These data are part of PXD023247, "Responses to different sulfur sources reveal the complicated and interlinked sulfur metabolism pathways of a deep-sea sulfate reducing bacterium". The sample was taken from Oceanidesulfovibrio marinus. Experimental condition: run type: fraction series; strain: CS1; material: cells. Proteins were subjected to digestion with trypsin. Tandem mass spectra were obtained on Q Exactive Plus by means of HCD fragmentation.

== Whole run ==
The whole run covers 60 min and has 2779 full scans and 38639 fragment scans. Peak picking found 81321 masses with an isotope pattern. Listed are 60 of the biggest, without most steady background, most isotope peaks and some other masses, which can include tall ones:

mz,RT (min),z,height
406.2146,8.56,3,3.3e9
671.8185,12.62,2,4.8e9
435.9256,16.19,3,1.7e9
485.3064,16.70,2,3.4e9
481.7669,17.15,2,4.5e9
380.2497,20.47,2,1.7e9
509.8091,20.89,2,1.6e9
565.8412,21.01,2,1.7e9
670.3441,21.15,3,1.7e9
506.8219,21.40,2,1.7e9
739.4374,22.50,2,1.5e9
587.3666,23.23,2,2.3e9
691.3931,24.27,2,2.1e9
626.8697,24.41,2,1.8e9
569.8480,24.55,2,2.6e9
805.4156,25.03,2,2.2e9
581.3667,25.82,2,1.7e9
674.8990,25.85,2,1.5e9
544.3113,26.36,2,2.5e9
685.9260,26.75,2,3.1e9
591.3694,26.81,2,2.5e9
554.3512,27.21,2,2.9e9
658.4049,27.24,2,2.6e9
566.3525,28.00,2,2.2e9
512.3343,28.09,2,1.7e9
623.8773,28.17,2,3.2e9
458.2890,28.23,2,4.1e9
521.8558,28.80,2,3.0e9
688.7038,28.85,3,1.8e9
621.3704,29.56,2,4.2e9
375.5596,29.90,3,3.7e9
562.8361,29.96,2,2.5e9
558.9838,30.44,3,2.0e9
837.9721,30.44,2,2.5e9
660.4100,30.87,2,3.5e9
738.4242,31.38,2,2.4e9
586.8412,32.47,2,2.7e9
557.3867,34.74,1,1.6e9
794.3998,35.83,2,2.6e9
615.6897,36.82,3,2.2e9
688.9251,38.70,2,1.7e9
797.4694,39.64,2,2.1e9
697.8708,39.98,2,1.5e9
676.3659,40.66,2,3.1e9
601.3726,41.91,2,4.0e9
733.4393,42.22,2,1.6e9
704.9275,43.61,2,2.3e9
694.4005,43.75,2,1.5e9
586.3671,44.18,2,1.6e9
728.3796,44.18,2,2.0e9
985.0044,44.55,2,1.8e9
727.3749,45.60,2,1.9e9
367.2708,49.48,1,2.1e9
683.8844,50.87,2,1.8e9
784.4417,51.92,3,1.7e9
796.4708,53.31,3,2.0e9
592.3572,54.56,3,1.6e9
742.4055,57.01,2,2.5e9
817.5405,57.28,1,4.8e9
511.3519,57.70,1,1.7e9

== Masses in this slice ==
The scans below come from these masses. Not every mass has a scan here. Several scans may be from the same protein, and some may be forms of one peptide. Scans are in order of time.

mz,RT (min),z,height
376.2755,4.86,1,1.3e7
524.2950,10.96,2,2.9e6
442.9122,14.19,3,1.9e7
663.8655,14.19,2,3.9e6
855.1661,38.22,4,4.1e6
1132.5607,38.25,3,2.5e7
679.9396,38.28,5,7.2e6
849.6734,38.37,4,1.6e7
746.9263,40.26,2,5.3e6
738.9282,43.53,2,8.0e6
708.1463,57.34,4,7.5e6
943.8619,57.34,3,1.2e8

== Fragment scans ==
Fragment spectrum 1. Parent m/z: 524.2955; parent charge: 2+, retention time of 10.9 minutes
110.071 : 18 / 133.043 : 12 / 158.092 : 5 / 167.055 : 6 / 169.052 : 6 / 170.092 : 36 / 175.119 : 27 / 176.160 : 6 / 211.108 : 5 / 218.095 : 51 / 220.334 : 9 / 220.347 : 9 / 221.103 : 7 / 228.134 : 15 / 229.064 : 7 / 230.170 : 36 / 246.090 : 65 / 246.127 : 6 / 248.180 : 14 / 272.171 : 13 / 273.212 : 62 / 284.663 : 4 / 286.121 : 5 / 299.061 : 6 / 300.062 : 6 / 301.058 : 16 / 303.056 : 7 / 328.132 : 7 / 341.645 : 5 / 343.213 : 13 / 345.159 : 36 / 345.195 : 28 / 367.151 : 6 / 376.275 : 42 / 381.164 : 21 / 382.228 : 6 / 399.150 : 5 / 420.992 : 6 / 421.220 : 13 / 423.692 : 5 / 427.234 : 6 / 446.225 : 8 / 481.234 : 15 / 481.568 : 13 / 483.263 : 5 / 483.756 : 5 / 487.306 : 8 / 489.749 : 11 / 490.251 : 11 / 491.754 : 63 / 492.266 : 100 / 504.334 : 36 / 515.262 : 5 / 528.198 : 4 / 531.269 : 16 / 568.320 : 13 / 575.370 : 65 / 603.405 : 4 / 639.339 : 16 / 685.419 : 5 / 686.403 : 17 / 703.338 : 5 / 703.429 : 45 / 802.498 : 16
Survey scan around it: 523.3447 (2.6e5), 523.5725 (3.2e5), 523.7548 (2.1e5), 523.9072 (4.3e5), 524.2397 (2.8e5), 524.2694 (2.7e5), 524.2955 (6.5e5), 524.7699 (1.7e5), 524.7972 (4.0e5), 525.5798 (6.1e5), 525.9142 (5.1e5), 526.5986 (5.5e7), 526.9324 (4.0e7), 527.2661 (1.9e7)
Peak assignments: 218.10 -> a2 | 229.06 -> b2-NH3 | 230.17 -> whole tag | 246.09 -> b2 | 328.13 -> b3-NH3 | 345.16 -> b3 | 376.28 -> y1 | 487.31 -> y2-NH3 | 504.33 -> y2 | 575.37 -> y3 | 685.42 -> y4-H2O | 686.40 -> y4-NH3 | 703.43 -> y4 | 802.50 -> y5
Likeliest peptide: NMVQAQK(+229.16) (0.99)
Source protein: Adenylate kinase (adk, A0A6P1ZIH6)

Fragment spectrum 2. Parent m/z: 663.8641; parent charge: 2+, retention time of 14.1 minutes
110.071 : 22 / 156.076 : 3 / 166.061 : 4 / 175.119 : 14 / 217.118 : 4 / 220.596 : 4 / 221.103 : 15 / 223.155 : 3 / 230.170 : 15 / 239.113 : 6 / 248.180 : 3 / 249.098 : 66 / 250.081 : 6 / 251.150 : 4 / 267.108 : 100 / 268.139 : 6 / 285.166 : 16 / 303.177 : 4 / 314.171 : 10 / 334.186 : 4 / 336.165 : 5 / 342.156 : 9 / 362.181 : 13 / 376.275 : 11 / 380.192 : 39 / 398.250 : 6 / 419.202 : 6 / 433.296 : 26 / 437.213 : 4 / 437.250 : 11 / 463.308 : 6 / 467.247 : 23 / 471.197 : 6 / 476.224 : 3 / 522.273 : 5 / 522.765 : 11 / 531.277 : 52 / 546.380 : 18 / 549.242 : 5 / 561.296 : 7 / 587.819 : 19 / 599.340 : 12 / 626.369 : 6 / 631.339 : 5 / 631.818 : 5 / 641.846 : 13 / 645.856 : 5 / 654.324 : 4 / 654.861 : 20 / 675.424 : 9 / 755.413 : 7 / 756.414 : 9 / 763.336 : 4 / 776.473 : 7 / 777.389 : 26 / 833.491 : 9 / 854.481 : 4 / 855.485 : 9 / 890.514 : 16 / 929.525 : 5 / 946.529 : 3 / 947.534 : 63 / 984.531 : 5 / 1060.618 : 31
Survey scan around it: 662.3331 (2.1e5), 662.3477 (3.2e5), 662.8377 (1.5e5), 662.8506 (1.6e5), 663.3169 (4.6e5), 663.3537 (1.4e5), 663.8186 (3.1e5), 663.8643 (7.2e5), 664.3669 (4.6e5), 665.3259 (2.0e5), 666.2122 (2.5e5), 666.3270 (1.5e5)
Peak assignments: 110.07 -> imm(H) | 223.16 -> int HI-CO | 230.17 -> whole tag | 239.11 -> a2 | 249.10 -> b2-H2O | 251.15 -> int HI | 267.11 -> b2 | 362.18 -> b3-H2O | 376.28 -> y1 | 380.19 -> b3 | 419.20 -> b4-H2O | 433.30 -> y2 | 437.21 -> b4 | 437.25 -> y7-NH3++ | 476.22 -> b10++ | 546.38 -> y3 | 599.34 -> y10++ | 654.86 -> prec-H2O++ | 675.42 -> y4 | 763.34 -> b8-H2O | 776.47 -> y5 | 833.49 -> y6 | 890.51 -> y7 | 929.53 -> y8-H2O | 947.53 -> y8 | 1060.62 -> y9
Likeliest peptide: EHIGGGTELGK(+229.16) (0.99)
Source protein: Adenylate kinase (adk, A0A6P1ZIH6)

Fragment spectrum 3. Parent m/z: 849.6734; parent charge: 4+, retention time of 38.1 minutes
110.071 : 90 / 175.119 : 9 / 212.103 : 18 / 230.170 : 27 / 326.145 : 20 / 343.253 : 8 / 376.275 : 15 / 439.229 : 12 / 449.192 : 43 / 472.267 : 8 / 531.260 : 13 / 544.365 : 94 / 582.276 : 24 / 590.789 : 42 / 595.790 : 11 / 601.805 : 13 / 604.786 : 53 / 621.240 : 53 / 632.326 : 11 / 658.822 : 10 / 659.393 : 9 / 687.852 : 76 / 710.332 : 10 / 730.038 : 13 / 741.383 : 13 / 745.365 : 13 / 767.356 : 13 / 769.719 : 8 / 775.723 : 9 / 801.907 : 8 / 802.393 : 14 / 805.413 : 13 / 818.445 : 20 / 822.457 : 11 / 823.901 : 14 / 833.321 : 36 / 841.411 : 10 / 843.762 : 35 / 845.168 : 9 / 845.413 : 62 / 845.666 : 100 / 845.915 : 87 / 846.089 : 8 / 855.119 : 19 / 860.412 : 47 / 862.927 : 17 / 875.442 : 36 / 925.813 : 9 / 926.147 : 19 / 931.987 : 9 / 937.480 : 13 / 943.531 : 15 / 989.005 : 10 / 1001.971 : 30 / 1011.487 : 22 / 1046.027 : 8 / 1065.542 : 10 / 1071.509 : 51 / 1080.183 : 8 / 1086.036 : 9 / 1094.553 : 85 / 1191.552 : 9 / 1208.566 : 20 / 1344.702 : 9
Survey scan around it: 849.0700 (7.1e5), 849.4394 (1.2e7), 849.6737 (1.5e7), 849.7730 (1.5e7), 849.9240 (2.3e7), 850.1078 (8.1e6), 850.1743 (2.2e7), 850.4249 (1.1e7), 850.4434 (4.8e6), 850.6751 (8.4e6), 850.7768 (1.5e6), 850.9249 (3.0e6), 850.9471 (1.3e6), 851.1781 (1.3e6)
Peak assignments: 110.07 -> imm(H) | 175.12 -> y1 | 212.10 -> int NP | 230.17 -> whole tag | 326.15 -> int NNP | 343.25 -> b1 | 439.23 -> int PNNI | 449.19 -> y3 | 595.79 -> y8++ | 604.79 -> b8++ | 621.24 -> y5 | 632.33 -> b3 | 687.85 -> y10++ | 710.33 -> b10++ | 730.04 -> y17+++ | 745.37 -> y11++ | 767.36 -> b11++ | 775.72 -> y18+++ | 801.91 -> y12++ | 823.90 -> b12++ | 833.32 -> y7 | 845.17 -> prec-H2O++++ | 845.41 -> prec-NH3++++ | 845.67 -> prec-NH3++++ M+1 | 845.92 -> prec-NH3++++ M+2 | 846.09 -> y20+++ | 855.12 -> b18+++ | 860.41 -> b5 | 875.44 -> y13++ | 925.81 -> b20+++ | 926.15 -> b20+++ M+1 | 931.99 -> y14++ | 989.01 -> y15++ | 1011.49 -> b15++ | 1046.03 -> y16++ | 1071.51 -> b7 | 1086.04 -> y17-NH3++ | 1094.55 -> y17++ | 1208.57 -> b8
Likeliest peptide: (+229.16)-LC(+57.02)ENNPNHPNNIFIDAIK(+229.16)PDGDNC(+57.02)R (0.99)
Source protein: Adenylate kinase (adk, A0A6P1ZIH6)
Probably mixed in: (+229.16)-DADITVVMGVNHQDYDPAK(+229.16) [z=3] - 376.28 -> y1 | 531.26 -> b3 | 544.37 -> y3 | 659.39 -> y4 | 822.46 -> y5 | 937.48 -> y6 | 943.53 -> b7 | 1065.54 -> y7 | 1344.70 -> b11

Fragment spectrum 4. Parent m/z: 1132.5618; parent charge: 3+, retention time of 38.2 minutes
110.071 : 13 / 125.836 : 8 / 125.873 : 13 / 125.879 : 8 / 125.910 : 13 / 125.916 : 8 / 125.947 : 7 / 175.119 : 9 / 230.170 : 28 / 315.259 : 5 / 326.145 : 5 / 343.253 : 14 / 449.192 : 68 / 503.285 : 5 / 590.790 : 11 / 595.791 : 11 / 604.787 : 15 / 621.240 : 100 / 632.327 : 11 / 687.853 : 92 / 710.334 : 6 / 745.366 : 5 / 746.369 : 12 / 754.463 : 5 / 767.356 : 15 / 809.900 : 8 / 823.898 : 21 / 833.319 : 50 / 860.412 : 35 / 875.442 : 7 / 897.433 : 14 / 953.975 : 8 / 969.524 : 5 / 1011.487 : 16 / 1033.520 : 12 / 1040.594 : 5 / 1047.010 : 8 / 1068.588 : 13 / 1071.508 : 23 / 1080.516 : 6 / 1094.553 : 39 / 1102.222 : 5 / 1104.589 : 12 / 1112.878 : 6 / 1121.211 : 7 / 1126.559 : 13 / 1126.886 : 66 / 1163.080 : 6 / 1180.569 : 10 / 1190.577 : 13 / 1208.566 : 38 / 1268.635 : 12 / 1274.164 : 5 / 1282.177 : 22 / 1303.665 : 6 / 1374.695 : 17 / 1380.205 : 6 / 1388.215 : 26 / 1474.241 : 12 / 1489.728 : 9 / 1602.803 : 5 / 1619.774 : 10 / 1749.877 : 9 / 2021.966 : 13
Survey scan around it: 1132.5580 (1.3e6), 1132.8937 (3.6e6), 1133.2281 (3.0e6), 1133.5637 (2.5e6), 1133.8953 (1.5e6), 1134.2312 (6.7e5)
Same neutral mass as scan 3, at another charge and at about the same time. Shared peaks include scan 3's y3, y5, y7, y8++, y10++, y11++, y13++ and y17++.
Peak assignments: 110.07 -> imm(H) | 175.12 -> y1 | 230.17 -> whole tag | 315.26 -> a1 | 326.15 -> int NNP | 343.25 -> b1 | 449.19 -> y3 | 503.29 -> b2 | 595.79 -> y8++ | 604.79 -> b8++ | 621.24 -> y5 | 632.33 -> b3 | 687.85 -> y10++ | 710.33 -> b10++ | 745.37 -> y11++ | 746.37 -> b4 | 767.36 -> b11++ | 823.90 -> b12++ | 833.32 -> y7 | 860.41 -> b5 | 875.44 -> y13++ | 897.43 -> b13++ | 953.98 -> b14++ | 1011.49 -> b15++ | 1047.01 -> b16++ | 1071.51 -> b7 | 1094.55 -> y17++ | 1126.56 -> prec-H2O+++ | 1126.89 -> prec-NH3+++ | 1163.08 -> y18++ | 1180.57 -> a8 | 1190.58 -> y8 | 1208.57 -> b8 | 1268.64 -> y20++ | 1282.18 -> b18++ | 1303.67 -> y9 | 1374.70 -> y10 | 1388.22 -> b20++ | 1474.24 -> b22++ | 1489.73 -> y11 | 1602.80 -> y12 | 1749.88 -> y13 | 2021.97 -> b15
Likeliest peptide: (+229.16)-LC(+57.02)ENNPNHPNNIFIDAIK(+229.16)PDGDNC(+57.02)R (0.99)
Source protein: Adenylate kinase (adk, A0A6P1ZIH6)

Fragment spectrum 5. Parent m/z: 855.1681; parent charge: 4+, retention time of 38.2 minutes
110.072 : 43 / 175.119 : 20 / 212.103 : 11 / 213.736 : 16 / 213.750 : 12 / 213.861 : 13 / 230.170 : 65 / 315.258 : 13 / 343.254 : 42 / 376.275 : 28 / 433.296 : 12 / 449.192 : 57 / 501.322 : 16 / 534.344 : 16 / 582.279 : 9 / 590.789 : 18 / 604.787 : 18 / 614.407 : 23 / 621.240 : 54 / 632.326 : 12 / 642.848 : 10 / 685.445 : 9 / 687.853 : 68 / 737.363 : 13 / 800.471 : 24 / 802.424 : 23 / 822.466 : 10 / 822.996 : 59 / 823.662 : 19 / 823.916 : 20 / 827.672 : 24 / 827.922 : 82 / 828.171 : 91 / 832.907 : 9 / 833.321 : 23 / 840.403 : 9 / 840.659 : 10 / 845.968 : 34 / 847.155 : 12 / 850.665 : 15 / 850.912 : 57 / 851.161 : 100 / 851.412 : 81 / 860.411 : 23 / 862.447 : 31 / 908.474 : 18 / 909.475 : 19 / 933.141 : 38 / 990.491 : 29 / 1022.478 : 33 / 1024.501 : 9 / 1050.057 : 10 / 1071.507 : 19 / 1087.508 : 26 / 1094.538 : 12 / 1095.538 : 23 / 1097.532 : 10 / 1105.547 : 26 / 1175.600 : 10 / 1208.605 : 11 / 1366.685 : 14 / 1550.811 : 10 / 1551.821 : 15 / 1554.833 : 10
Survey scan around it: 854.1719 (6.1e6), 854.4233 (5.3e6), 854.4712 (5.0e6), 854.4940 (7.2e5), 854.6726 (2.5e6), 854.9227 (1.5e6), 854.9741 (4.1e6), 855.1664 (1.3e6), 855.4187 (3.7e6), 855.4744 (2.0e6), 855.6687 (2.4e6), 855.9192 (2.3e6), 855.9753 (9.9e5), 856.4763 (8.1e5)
Peak assignments: 110.07 -> imm(H) | 175.12 -> y1 | 230.17 -> whole tag | 315.26 -> a1 | 343.25 -> b1 | 449.19 -> y3 | 604.79 -> b8++ | 621.24 -> y5 | 632.33 -> b3 | 687.85 -> y10++ | 737.36 -> y17+++ | 833.32 -> y7 | 850.67 -> prec-H2O++++ | 850.91 -> prec-NH3++++ | 851.16 -> prec-NH3++++ M+1 | 851.41 -> prec-NH3++++ M+2 | 860.41 -> b5 | 862.45 -> b18+++ | 933.14 -> b20+++ | 990.49 -> b22+++ | 1022.48 -> b15++ | 1071.51 -> b7 | 1105.55 -> y17++
Likeliest peptide: (+229.16)-LC(+57.02)ENNPNHPNNIFIDAIK(+229.16)PDGDNC(+57.02)R with a sodium ion in place of a proton (+21.982 Da); the site is not settled (0.40)
Source protein: Adenylate kinase (adk, A0A6P1ZIH6), if the peptide is right

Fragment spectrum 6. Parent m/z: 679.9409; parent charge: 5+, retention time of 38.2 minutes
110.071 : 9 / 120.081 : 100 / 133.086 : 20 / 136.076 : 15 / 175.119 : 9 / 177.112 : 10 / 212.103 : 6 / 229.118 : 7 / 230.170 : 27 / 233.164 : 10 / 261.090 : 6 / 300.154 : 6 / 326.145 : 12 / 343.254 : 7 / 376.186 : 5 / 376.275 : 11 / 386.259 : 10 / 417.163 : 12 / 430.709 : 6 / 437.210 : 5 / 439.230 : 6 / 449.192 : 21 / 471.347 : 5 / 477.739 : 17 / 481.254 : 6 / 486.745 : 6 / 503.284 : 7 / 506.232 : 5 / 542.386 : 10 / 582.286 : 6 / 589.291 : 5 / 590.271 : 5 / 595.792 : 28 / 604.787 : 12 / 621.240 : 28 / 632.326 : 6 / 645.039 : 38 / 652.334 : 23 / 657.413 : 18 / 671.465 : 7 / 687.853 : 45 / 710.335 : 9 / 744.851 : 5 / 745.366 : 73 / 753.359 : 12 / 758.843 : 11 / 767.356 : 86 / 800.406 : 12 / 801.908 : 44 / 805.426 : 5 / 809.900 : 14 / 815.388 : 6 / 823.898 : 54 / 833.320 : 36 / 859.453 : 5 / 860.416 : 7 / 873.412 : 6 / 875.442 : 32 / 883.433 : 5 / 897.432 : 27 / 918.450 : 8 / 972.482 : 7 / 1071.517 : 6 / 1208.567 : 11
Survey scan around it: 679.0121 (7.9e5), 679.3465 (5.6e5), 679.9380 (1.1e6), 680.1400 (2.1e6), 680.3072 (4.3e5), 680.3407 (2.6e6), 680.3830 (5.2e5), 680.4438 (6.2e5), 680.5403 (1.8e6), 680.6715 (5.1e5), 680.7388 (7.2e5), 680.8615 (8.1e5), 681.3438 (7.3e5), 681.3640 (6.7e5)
Same neutral mass as scan 3, at another charge and at about the same time. Shared peaks include that scan's y3, y5, y7, y8++, y10++, y11++, y12++ and y13++.
Peak assignments: 110.07 -> imm(H) | 120.08 -> imm(F) | 175.12 -> y1 | 212.10 -> int NP | 229.12 -> int ID | 230.17 -> whole tag | 300.15 -> int IDA | 326.15 -> int NNP | 343.25 -> b1 | 376.19 -> int FID | 417.16 -> y7++ | 439.23 -> int PNNI | 449.19 -> y3 | 471.35 -> int IK(+229.16) | 503.28 -> b2 | 542.39 -> int AIK(+229.16) | 595.79 -> y8++ | 604.79 -> b8++ | 621.24 -> y5 | 632.33 -> b3 | 652.33 -> y9++ | 657.41 -> int DAIK(+229.16) | 687.85 -> y10++ | 710.34 -> b10++ | 745.37 -> y11++ | 758.84 -> b11-NH3++ | 767.36 -> b11++ | 801.91 -> y12++ | 815.39 -> b12-NH3++ | 823.90 -> b12++ | 833.32 -> y7 | 860.42 -> b5 | 875.44 -> y13++ | 897.43 -> b13++ | 1071.52 -> b7 | 1208.57 -> b8
Likeliest peptide: (+229.16)-LC(+57.02)ENNPNHPNNIFIDAIK(+229.16)PDGDNC(+57.02)R (0.99)
Source protein: Adenylate kinase (adk, A0A6P1ZIH6)

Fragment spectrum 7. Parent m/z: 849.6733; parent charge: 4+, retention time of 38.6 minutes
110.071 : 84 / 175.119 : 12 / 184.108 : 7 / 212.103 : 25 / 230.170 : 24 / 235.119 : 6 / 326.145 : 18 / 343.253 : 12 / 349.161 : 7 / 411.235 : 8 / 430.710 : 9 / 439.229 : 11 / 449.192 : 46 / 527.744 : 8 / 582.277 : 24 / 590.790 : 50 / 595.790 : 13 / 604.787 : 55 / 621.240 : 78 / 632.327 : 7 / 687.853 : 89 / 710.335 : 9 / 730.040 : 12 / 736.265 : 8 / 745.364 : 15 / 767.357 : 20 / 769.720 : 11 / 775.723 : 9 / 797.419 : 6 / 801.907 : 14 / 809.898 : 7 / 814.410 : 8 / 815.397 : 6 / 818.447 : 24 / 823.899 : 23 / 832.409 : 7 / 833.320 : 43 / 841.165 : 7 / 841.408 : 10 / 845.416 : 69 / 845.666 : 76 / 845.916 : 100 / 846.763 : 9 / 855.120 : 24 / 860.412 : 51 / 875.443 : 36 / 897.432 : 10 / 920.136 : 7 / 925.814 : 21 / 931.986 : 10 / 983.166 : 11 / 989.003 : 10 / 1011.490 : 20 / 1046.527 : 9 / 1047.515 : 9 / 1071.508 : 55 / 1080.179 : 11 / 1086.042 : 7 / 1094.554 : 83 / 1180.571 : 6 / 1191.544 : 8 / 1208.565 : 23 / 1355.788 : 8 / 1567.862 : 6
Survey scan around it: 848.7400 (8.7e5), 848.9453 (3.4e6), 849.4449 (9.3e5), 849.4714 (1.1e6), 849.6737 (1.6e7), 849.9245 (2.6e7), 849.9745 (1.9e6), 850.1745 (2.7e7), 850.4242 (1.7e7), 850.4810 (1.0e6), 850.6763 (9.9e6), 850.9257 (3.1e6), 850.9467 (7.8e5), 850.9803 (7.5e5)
Same precursor as scan 3. Shared peaks include scan 3's y11++, y12++, y13++, y14++, y15++, y17++, y17+++ and y18+++.
Peak assignments: 110.07 -> imm(H) | 175.12 -> y1 | 184.11 -> int NP-CO | 212.10 -> int NP | 230.17 -> whole tag | 235.12 -> int HP | 326.15 -> int NNP | 343.25 -> b1 | 349.16 -> int PNH | 439.23 -> int PNNI | 449.19 -> y3 | 595.79 -> y8++ | 604.79 -> b8++ | 621.24 -> y5 | 632.33 -> b3 | 687.85 -> y10++ | 710.34 -> b10++ | 730.04 -> y17+++ | 736.27 -> y6 | 745.36 -> y11++ | 767.36 -> b11++ | 775.72 -> y18+++ | 801.91 -> y12++ | 823.90 -> b12++ | 833.32 -> y7 | 845.42 -> prec-NH3++++ | 845.67 -> prec-NH3++++ M+1 | 845.92 -> prec-NH3++++ M+2 | 855.12 -> b18+++ | 860.41 -> b5 | 875.44 -> y13++ | 897.43 -> b13++ | 925.81 -> b20+++ | 931.99 -> y14++ | 983.17 -> b22+++ | 989.00 -> y15++ | 1011.49 -> b15++ | 1071.51 -> b7 | 1086.04 -> y17-NH3++ | 1094.55 -> y17++ | 1180.57 -> a8 | 1191.54 -> b8-NH3 | 1208.57 -> b8
Likeliest peptide: (+229.16)-LC(+57.02)ENNPNHPNNIFIDAIK(+229.16)PDGDNC(+57.02)R (0.99)
Source protein: Adenylate kinase (adk, A0A6P1ZIH6)

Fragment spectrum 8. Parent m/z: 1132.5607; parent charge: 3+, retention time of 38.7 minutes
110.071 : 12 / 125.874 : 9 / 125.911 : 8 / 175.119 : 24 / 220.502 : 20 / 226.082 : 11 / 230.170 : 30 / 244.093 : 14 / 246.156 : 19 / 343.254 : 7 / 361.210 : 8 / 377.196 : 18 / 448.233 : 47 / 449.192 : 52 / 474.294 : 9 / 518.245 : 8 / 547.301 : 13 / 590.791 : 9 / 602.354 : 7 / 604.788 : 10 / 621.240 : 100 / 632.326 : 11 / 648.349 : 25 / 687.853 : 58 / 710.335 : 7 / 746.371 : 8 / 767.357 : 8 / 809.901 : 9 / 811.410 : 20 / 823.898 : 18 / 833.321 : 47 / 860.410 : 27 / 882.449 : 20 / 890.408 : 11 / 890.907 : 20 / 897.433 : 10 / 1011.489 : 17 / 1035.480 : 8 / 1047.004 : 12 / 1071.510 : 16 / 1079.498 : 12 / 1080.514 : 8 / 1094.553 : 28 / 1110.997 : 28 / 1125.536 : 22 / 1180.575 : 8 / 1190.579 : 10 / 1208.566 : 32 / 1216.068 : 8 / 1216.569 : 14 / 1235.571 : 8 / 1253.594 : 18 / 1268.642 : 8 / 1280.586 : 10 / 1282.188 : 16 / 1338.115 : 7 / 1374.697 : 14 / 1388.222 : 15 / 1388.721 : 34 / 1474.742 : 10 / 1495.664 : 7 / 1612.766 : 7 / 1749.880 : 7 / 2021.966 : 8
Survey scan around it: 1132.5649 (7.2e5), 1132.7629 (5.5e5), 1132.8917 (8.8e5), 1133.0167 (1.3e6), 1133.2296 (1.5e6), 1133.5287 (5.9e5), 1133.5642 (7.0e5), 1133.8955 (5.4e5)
The same precursor as scan 4. Shared peaks include that scan's y5, y7, y8, y10, y10++, y13, y17++ and y20++.
Peak assignments: 110.07 -> imm(H) | 175.12 -> y1 | 226.08 -> int EN-H2O | 230.17 -> whole tag | 244.09 -> int EN | 343.25 -> b1 | 449.19 -> y3 | 604.79 -> b8++ | 621.24 -> y5 | 632.33 -> b3 | 687.85 -> y10++ | 710.34 -> b10++ | 746.37 -> b4 | 767.36 -> b11++ | 823.90 -> b12++ | 833.32 -> y7 | 860.41 -> b5 | 897.43 -> b13++ | 1011.49 -> b15++ | 1047.00 -> b16++ | 1071.51 -> b7 | 1094.55 -> y17++ | 1180.58 -> a8 | 1190.58 -> y8 | 1208.57 -> b8 | 1268.64 -> y20++ | 1282.19 -> b18++ | 1374.70 -> y10 | 1388.22 -> b20++ | 1388.72 -> b20++ M+1 | 1749.88 -> y13 | 2021.97 -> b15
Likeliest peptide: (+229.16)-LC(+57.02)ENNPNHPNNIFIDAIK(+229.16)PDGDNC(+57.02)R (0.99)
Source protein: Adenylate kinase (adk, A0A6P1ZIH6)

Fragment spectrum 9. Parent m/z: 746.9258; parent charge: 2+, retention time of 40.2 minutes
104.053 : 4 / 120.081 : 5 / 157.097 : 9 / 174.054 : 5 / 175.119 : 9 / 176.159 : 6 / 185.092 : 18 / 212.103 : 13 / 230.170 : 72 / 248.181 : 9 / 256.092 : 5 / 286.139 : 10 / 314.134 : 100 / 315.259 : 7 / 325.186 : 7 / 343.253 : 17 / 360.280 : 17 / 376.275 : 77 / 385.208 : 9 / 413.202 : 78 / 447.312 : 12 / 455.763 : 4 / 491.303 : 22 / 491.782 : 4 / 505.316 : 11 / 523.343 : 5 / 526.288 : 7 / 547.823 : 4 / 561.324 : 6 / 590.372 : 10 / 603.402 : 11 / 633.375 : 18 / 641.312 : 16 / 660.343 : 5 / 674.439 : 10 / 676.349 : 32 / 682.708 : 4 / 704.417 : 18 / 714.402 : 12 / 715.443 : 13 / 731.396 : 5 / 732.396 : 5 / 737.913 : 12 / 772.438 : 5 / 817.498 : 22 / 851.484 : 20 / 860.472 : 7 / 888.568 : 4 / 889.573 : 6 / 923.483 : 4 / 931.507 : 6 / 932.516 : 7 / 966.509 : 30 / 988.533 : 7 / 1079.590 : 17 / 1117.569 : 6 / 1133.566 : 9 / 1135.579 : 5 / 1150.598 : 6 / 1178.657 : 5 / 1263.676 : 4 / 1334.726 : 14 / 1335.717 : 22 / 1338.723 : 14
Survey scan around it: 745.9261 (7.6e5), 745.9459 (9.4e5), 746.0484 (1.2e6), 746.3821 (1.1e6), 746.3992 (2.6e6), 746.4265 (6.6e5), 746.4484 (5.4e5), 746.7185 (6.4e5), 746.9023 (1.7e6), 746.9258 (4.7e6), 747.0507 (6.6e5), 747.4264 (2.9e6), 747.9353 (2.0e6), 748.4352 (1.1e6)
Peak assignments: 230.17 -> whole tag | 315.26 -> a1 | 343.25 -> b1 | 376.28 -> y1 | 505.32 -> y2 | 561.32 -> b2 | 633.38 -> y3 | 676.35 -> b3 | 737.91 -> prec-H2O++ | 817.50 -> y5 | 860.47 -> b5 | 932.52 -> y6 | 988.53 -> b6 | 1117.57 -> b7 | 1133.57 -> y7-NH3 | 1150.60 -> y7
Likeliest peptide: (+229.16)-LW(+31.99)DALQEK(+229.16) (0.90)
Source protein: Adenylate kinase (adk, A0A6P1ZIH6)

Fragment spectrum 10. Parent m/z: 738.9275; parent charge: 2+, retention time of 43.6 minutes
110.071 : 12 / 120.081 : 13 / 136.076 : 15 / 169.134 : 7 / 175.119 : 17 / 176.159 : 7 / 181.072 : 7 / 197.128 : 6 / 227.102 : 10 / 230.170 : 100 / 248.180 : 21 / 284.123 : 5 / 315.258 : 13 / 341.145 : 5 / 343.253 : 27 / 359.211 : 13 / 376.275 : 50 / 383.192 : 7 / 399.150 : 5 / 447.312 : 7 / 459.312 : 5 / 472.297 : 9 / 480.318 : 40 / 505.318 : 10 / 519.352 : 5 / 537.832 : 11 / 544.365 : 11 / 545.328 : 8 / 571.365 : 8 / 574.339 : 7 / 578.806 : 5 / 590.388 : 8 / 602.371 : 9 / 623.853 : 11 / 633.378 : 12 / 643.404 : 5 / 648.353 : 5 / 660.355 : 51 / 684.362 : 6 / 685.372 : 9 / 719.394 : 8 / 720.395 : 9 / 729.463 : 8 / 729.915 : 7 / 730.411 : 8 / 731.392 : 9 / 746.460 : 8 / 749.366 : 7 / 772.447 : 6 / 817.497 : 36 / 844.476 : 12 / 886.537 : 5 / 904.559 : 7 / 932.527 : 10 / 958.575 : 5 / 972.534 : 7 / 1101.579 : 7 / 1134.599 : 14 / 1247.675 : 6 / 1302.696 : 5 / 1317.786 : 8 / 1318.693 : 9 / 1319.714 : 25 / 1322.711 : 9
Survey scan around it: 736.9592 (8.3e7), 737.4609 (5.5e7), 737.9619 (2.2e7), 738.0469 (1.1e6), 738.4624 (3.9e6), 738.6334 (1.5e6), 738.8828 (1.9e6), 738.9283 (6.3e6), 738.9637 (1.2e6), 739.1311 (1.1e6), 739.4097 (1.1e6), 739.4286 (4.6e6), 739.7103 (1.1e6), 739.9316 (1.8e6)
Relative to scan 9, this peptide measures about 16.00 Da lighter. Recurring here: scan 9's b1, y1, y2, y3, y5 and y6. Moved by the same mass: that scan's b2 to 545.33, b3 to 660.36, b5 to 844.48, b6 to 972.53, b7 to 1101.58.
Peak assignments: 230.17 -> whole tag | 315.26 -> a1 | 343.25 -> b1 | 376.28 -> y1 | 505.32 -> y2 | 545.33 -> b2 | 633.38 -> y3 | 660.36 -> b3 | 729.92 -> prec-H2O++ | 730.41 -> prec-NH3++ | 731.39 -> b4 | 746.46 -> y4 | 817.50 -> y5 | 844.48 -> b5 | 932.53 -> y6 | 972.53 -> b6 | 1101.58 -> b7 | 1134.60 -> y7
Likeliest peptide: (+229.16)-LW(+15.99)DALQEK(+229.16) (0.90)
Source protein: Adenylate kinase (adk, A0A6P1ZIH6)

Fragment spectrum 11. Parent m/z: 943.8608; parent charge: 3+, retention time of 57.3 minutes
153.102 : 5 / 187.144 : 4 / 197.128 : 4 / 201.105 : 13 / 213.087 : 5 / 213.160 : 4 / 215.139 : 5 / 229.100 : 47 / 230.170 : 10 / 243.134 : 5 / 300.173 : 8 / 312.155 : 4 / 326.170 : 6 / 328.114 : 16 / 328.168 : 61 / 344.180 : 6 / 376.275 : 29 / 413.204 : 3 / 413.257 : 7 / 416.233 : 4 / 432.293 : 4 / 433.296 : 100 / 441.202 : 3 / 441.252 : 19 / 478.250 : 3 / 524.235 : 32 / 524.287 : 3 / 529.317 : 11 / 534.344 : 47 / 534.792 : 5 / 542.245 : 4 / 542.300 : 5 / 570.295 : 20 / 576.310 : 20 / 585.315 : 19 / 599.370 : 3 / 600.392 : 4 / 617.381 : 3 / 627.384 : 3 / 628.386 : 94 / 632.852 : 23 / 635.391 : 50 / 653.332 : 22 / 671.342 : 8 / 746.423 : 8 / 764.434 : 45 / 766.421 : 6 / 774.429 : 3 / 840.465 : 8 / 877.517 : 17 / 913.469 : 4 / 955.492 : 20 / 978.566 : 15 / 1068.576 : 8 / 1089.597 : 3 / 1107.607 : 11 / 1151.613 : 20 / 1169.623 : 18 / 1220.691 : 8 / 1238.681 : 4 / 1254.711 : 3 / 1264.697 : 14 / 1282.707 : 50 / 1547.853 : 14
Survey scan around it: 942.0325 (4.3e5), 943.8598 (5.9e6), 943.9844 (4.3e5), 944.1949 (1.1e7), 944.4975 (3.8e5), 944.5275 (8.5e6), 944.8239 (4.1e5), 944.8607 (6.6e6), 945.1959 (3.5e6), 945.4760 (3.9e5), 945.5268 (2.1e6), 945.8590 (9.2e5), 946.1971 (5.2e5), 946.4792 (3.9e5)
Peak assignments: 187.14 -> int IT-CO | 197.13 -> int VP | 201.11 -> int PM-CO | 213.09 -> int PD | 213.16 -> int LV | 215.14 -> int IT | 229.10 -> int PM | 230.17 -> whole tag | 243.13 -> int EL | 312.16 -> int VPD | 326.17 -> int LET-H2O | 328.11 -> int PDD | 328.17 -> int PMV | 344.18 -> int LET | 376.28 -> y1 | 416.23 -> b2 | 433.30 -> y2 | 441.25 -> int IPMV | 529.32 -> b3 | 534.34 -> y3 | 542.25 -> int PDDIT | 570.30 -> int PMVLE | 600.39 -> a4 | 617.38 -> y4-H2O | 628.39 -> b4 | 635.39 -> y4 | 671.34 -> int PMVLET | 746.42 -> y5-H2O | 764.43 -> y5 | 774.43 -> y12++ | 840.47 -> b6 | 877.52 -> y6 | 955.49 -> b7 | 978.57 -> y7 | 1068.58 -> b8 | 1089.60 -> y8-H2O | 1107.61 -> y8 | 1151.61 -> b9-H2O | 1169.62 -> b9 | 1220.69 -> y9 | 1254.71 -> a10 | 1264.70 -> b10-H2O | 1282.71 -> b10 | 1547.85 -> y12
Likeliest peptide: (+229.16)-GELVPDDITIPMVLETLETTGK(+229.16) (0.99)
Source protein: Adenylate kinase (adk, A0A6P1ZIH6)

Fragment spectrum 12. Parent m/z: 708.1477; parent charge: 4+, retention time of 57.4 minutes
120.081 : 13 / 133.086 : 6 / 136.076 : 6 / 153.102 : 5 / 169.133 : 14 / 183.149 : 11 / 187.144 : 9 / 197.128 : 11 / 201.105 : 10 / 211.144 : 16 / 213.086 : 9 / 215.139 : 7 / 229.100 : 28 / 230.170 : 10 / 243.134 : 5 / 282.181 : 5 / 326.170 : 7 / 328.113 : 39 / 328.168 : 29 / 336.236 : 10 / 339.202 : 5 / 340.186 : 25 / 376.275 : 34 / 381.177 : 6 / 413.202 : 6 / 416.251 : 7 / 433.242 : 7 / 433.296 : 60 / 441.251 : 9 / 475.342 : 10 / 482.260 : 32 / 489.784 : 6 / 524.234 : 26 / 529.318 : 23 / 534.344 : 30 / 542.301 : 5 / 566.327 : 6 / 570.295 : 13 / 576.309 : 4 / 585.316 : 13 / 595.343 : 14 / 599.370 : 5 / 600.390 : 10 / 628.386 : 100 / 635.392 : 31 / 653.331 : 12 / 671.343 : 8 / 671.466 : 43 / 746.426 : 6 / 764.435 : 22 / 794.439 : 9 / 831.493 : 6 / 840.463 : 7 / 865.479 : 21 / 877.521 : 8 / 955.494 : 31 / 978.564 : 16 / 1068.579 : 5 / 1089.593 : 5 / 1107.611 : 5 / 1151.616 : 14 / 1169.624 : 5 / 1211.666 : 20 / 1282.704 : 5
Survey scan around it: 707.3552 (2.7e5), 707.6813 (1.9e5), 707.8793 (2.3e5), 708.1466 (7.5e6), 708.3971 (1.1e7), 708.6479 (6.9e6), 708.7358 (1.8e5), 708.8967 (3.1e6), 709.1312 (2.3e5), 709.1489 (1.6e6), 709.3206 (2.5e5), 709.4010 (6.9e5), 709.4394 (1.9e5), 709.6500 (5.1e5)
Same neutral mass as scan 11, in a different charge state and at about the same time. Recurring here: that scan's y1, y2, y3, y4, y5, y6, y7 and y8.
Peak assignments: 169.13 -> int VP-CO | 183.15 -> int IP-CO | 187.14 -> int IT-CO | 197.13 -> int VP | 201.11 -> int PM-CO | 211.14 -> int IP | 213.09 -> int PD | 215.14 -> int IT | 229.10 -> int PM | 230.17 -> whole tag | 243.13 -> int EL | 328.11 -> int PDD | 328.17 -> int PMV | 376.28 -> y1 | 433.30 -> y2 | 441.25 -> int IPMV | 489.78 -> y7++ | 529.32 -> b3 | 534.34 -> y3 | 570.30 -> int PMVLE | 600.39 -> a4 | 628.39 -> b4 | 635.39 -> y4 | 671.34 -> int PMVLET | 746.43 -> y5-H2O | 764.44 -> y5 | 840.46 -> b6 | 877.52 -> y6 | 955.49 -> b7 | 978.56 -> y7 | 1068.58 -> b8 | 1089.59 -> y8-H2O | 1107.61 -> y8 | 1151.62 -> b9-H2O | 1169.62 -> b9 | 1282.70 -> b10
Likeliest peptide: (+229.16)-GELVPDDITIPMVLETLETTGK(+229.16) (0.99)
Source protein: Adenylate kinase (adk, A0A6P1ZIH6)

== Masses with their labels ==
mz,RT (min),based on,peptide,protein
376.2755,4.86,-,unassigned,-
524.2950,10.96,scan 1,NMVQAQK(+229.16),adk
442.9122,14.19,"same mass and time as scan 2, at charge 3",EHIGGGTELGK(+229.16),adk
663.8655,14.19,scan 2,EHIGGGTELGK(+229.16),adk
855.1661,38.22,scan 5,(+229.16)-LC(+57.02)ENNPNHPNNIFIDAIK(+229.16)PDGDNC(+57.02)R with a sodium ion in place of a proton (+21.982 Da) (unlocalised) (only a guess),"adk, if the peptide is right"
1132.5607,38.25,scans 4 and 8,(+229.16)-LC(+57.02)ENNPNHPNNIFIDAIK(+229.16)PDGDNC(+57.02)R,adk
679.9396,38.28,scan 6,(+229.16)-LC(+57.02)ENNPNHPNNIFIDAIK(+229.16)PDGDNC(+57.02)R,adk
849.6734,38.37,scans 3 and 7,(+229.16)-LC(+57.02)ENNPNHPNNIFIDAIK(+229.16)PDGDNC(+57.02)R,adk
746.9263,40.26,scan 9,(+229.16)-LW(+31.99)DALQEK(+229.16),adk
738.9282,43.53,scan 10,(+229.16)-LW(+15.99)DALQEK(+229.16),adk
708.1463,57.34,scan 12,(+229.16)-GELVPDDITIPMVLETLETTGK(+229.16),adk
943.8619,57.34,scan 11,(+229.16)-GELVPDDITIPMVLETLETTGK(+229.16),adk

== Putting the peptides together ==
- Scans 1, 2, 3, 4, 6, 7, 8, 9, 10, 11 and 12: 5 peptides of Adenylate kinase (adk, A0A6P1ZIH6). These scans cover residues 37-47, 56-77, 88-102 and 128-152 of its 223 residues. Scan 5 may belong here too.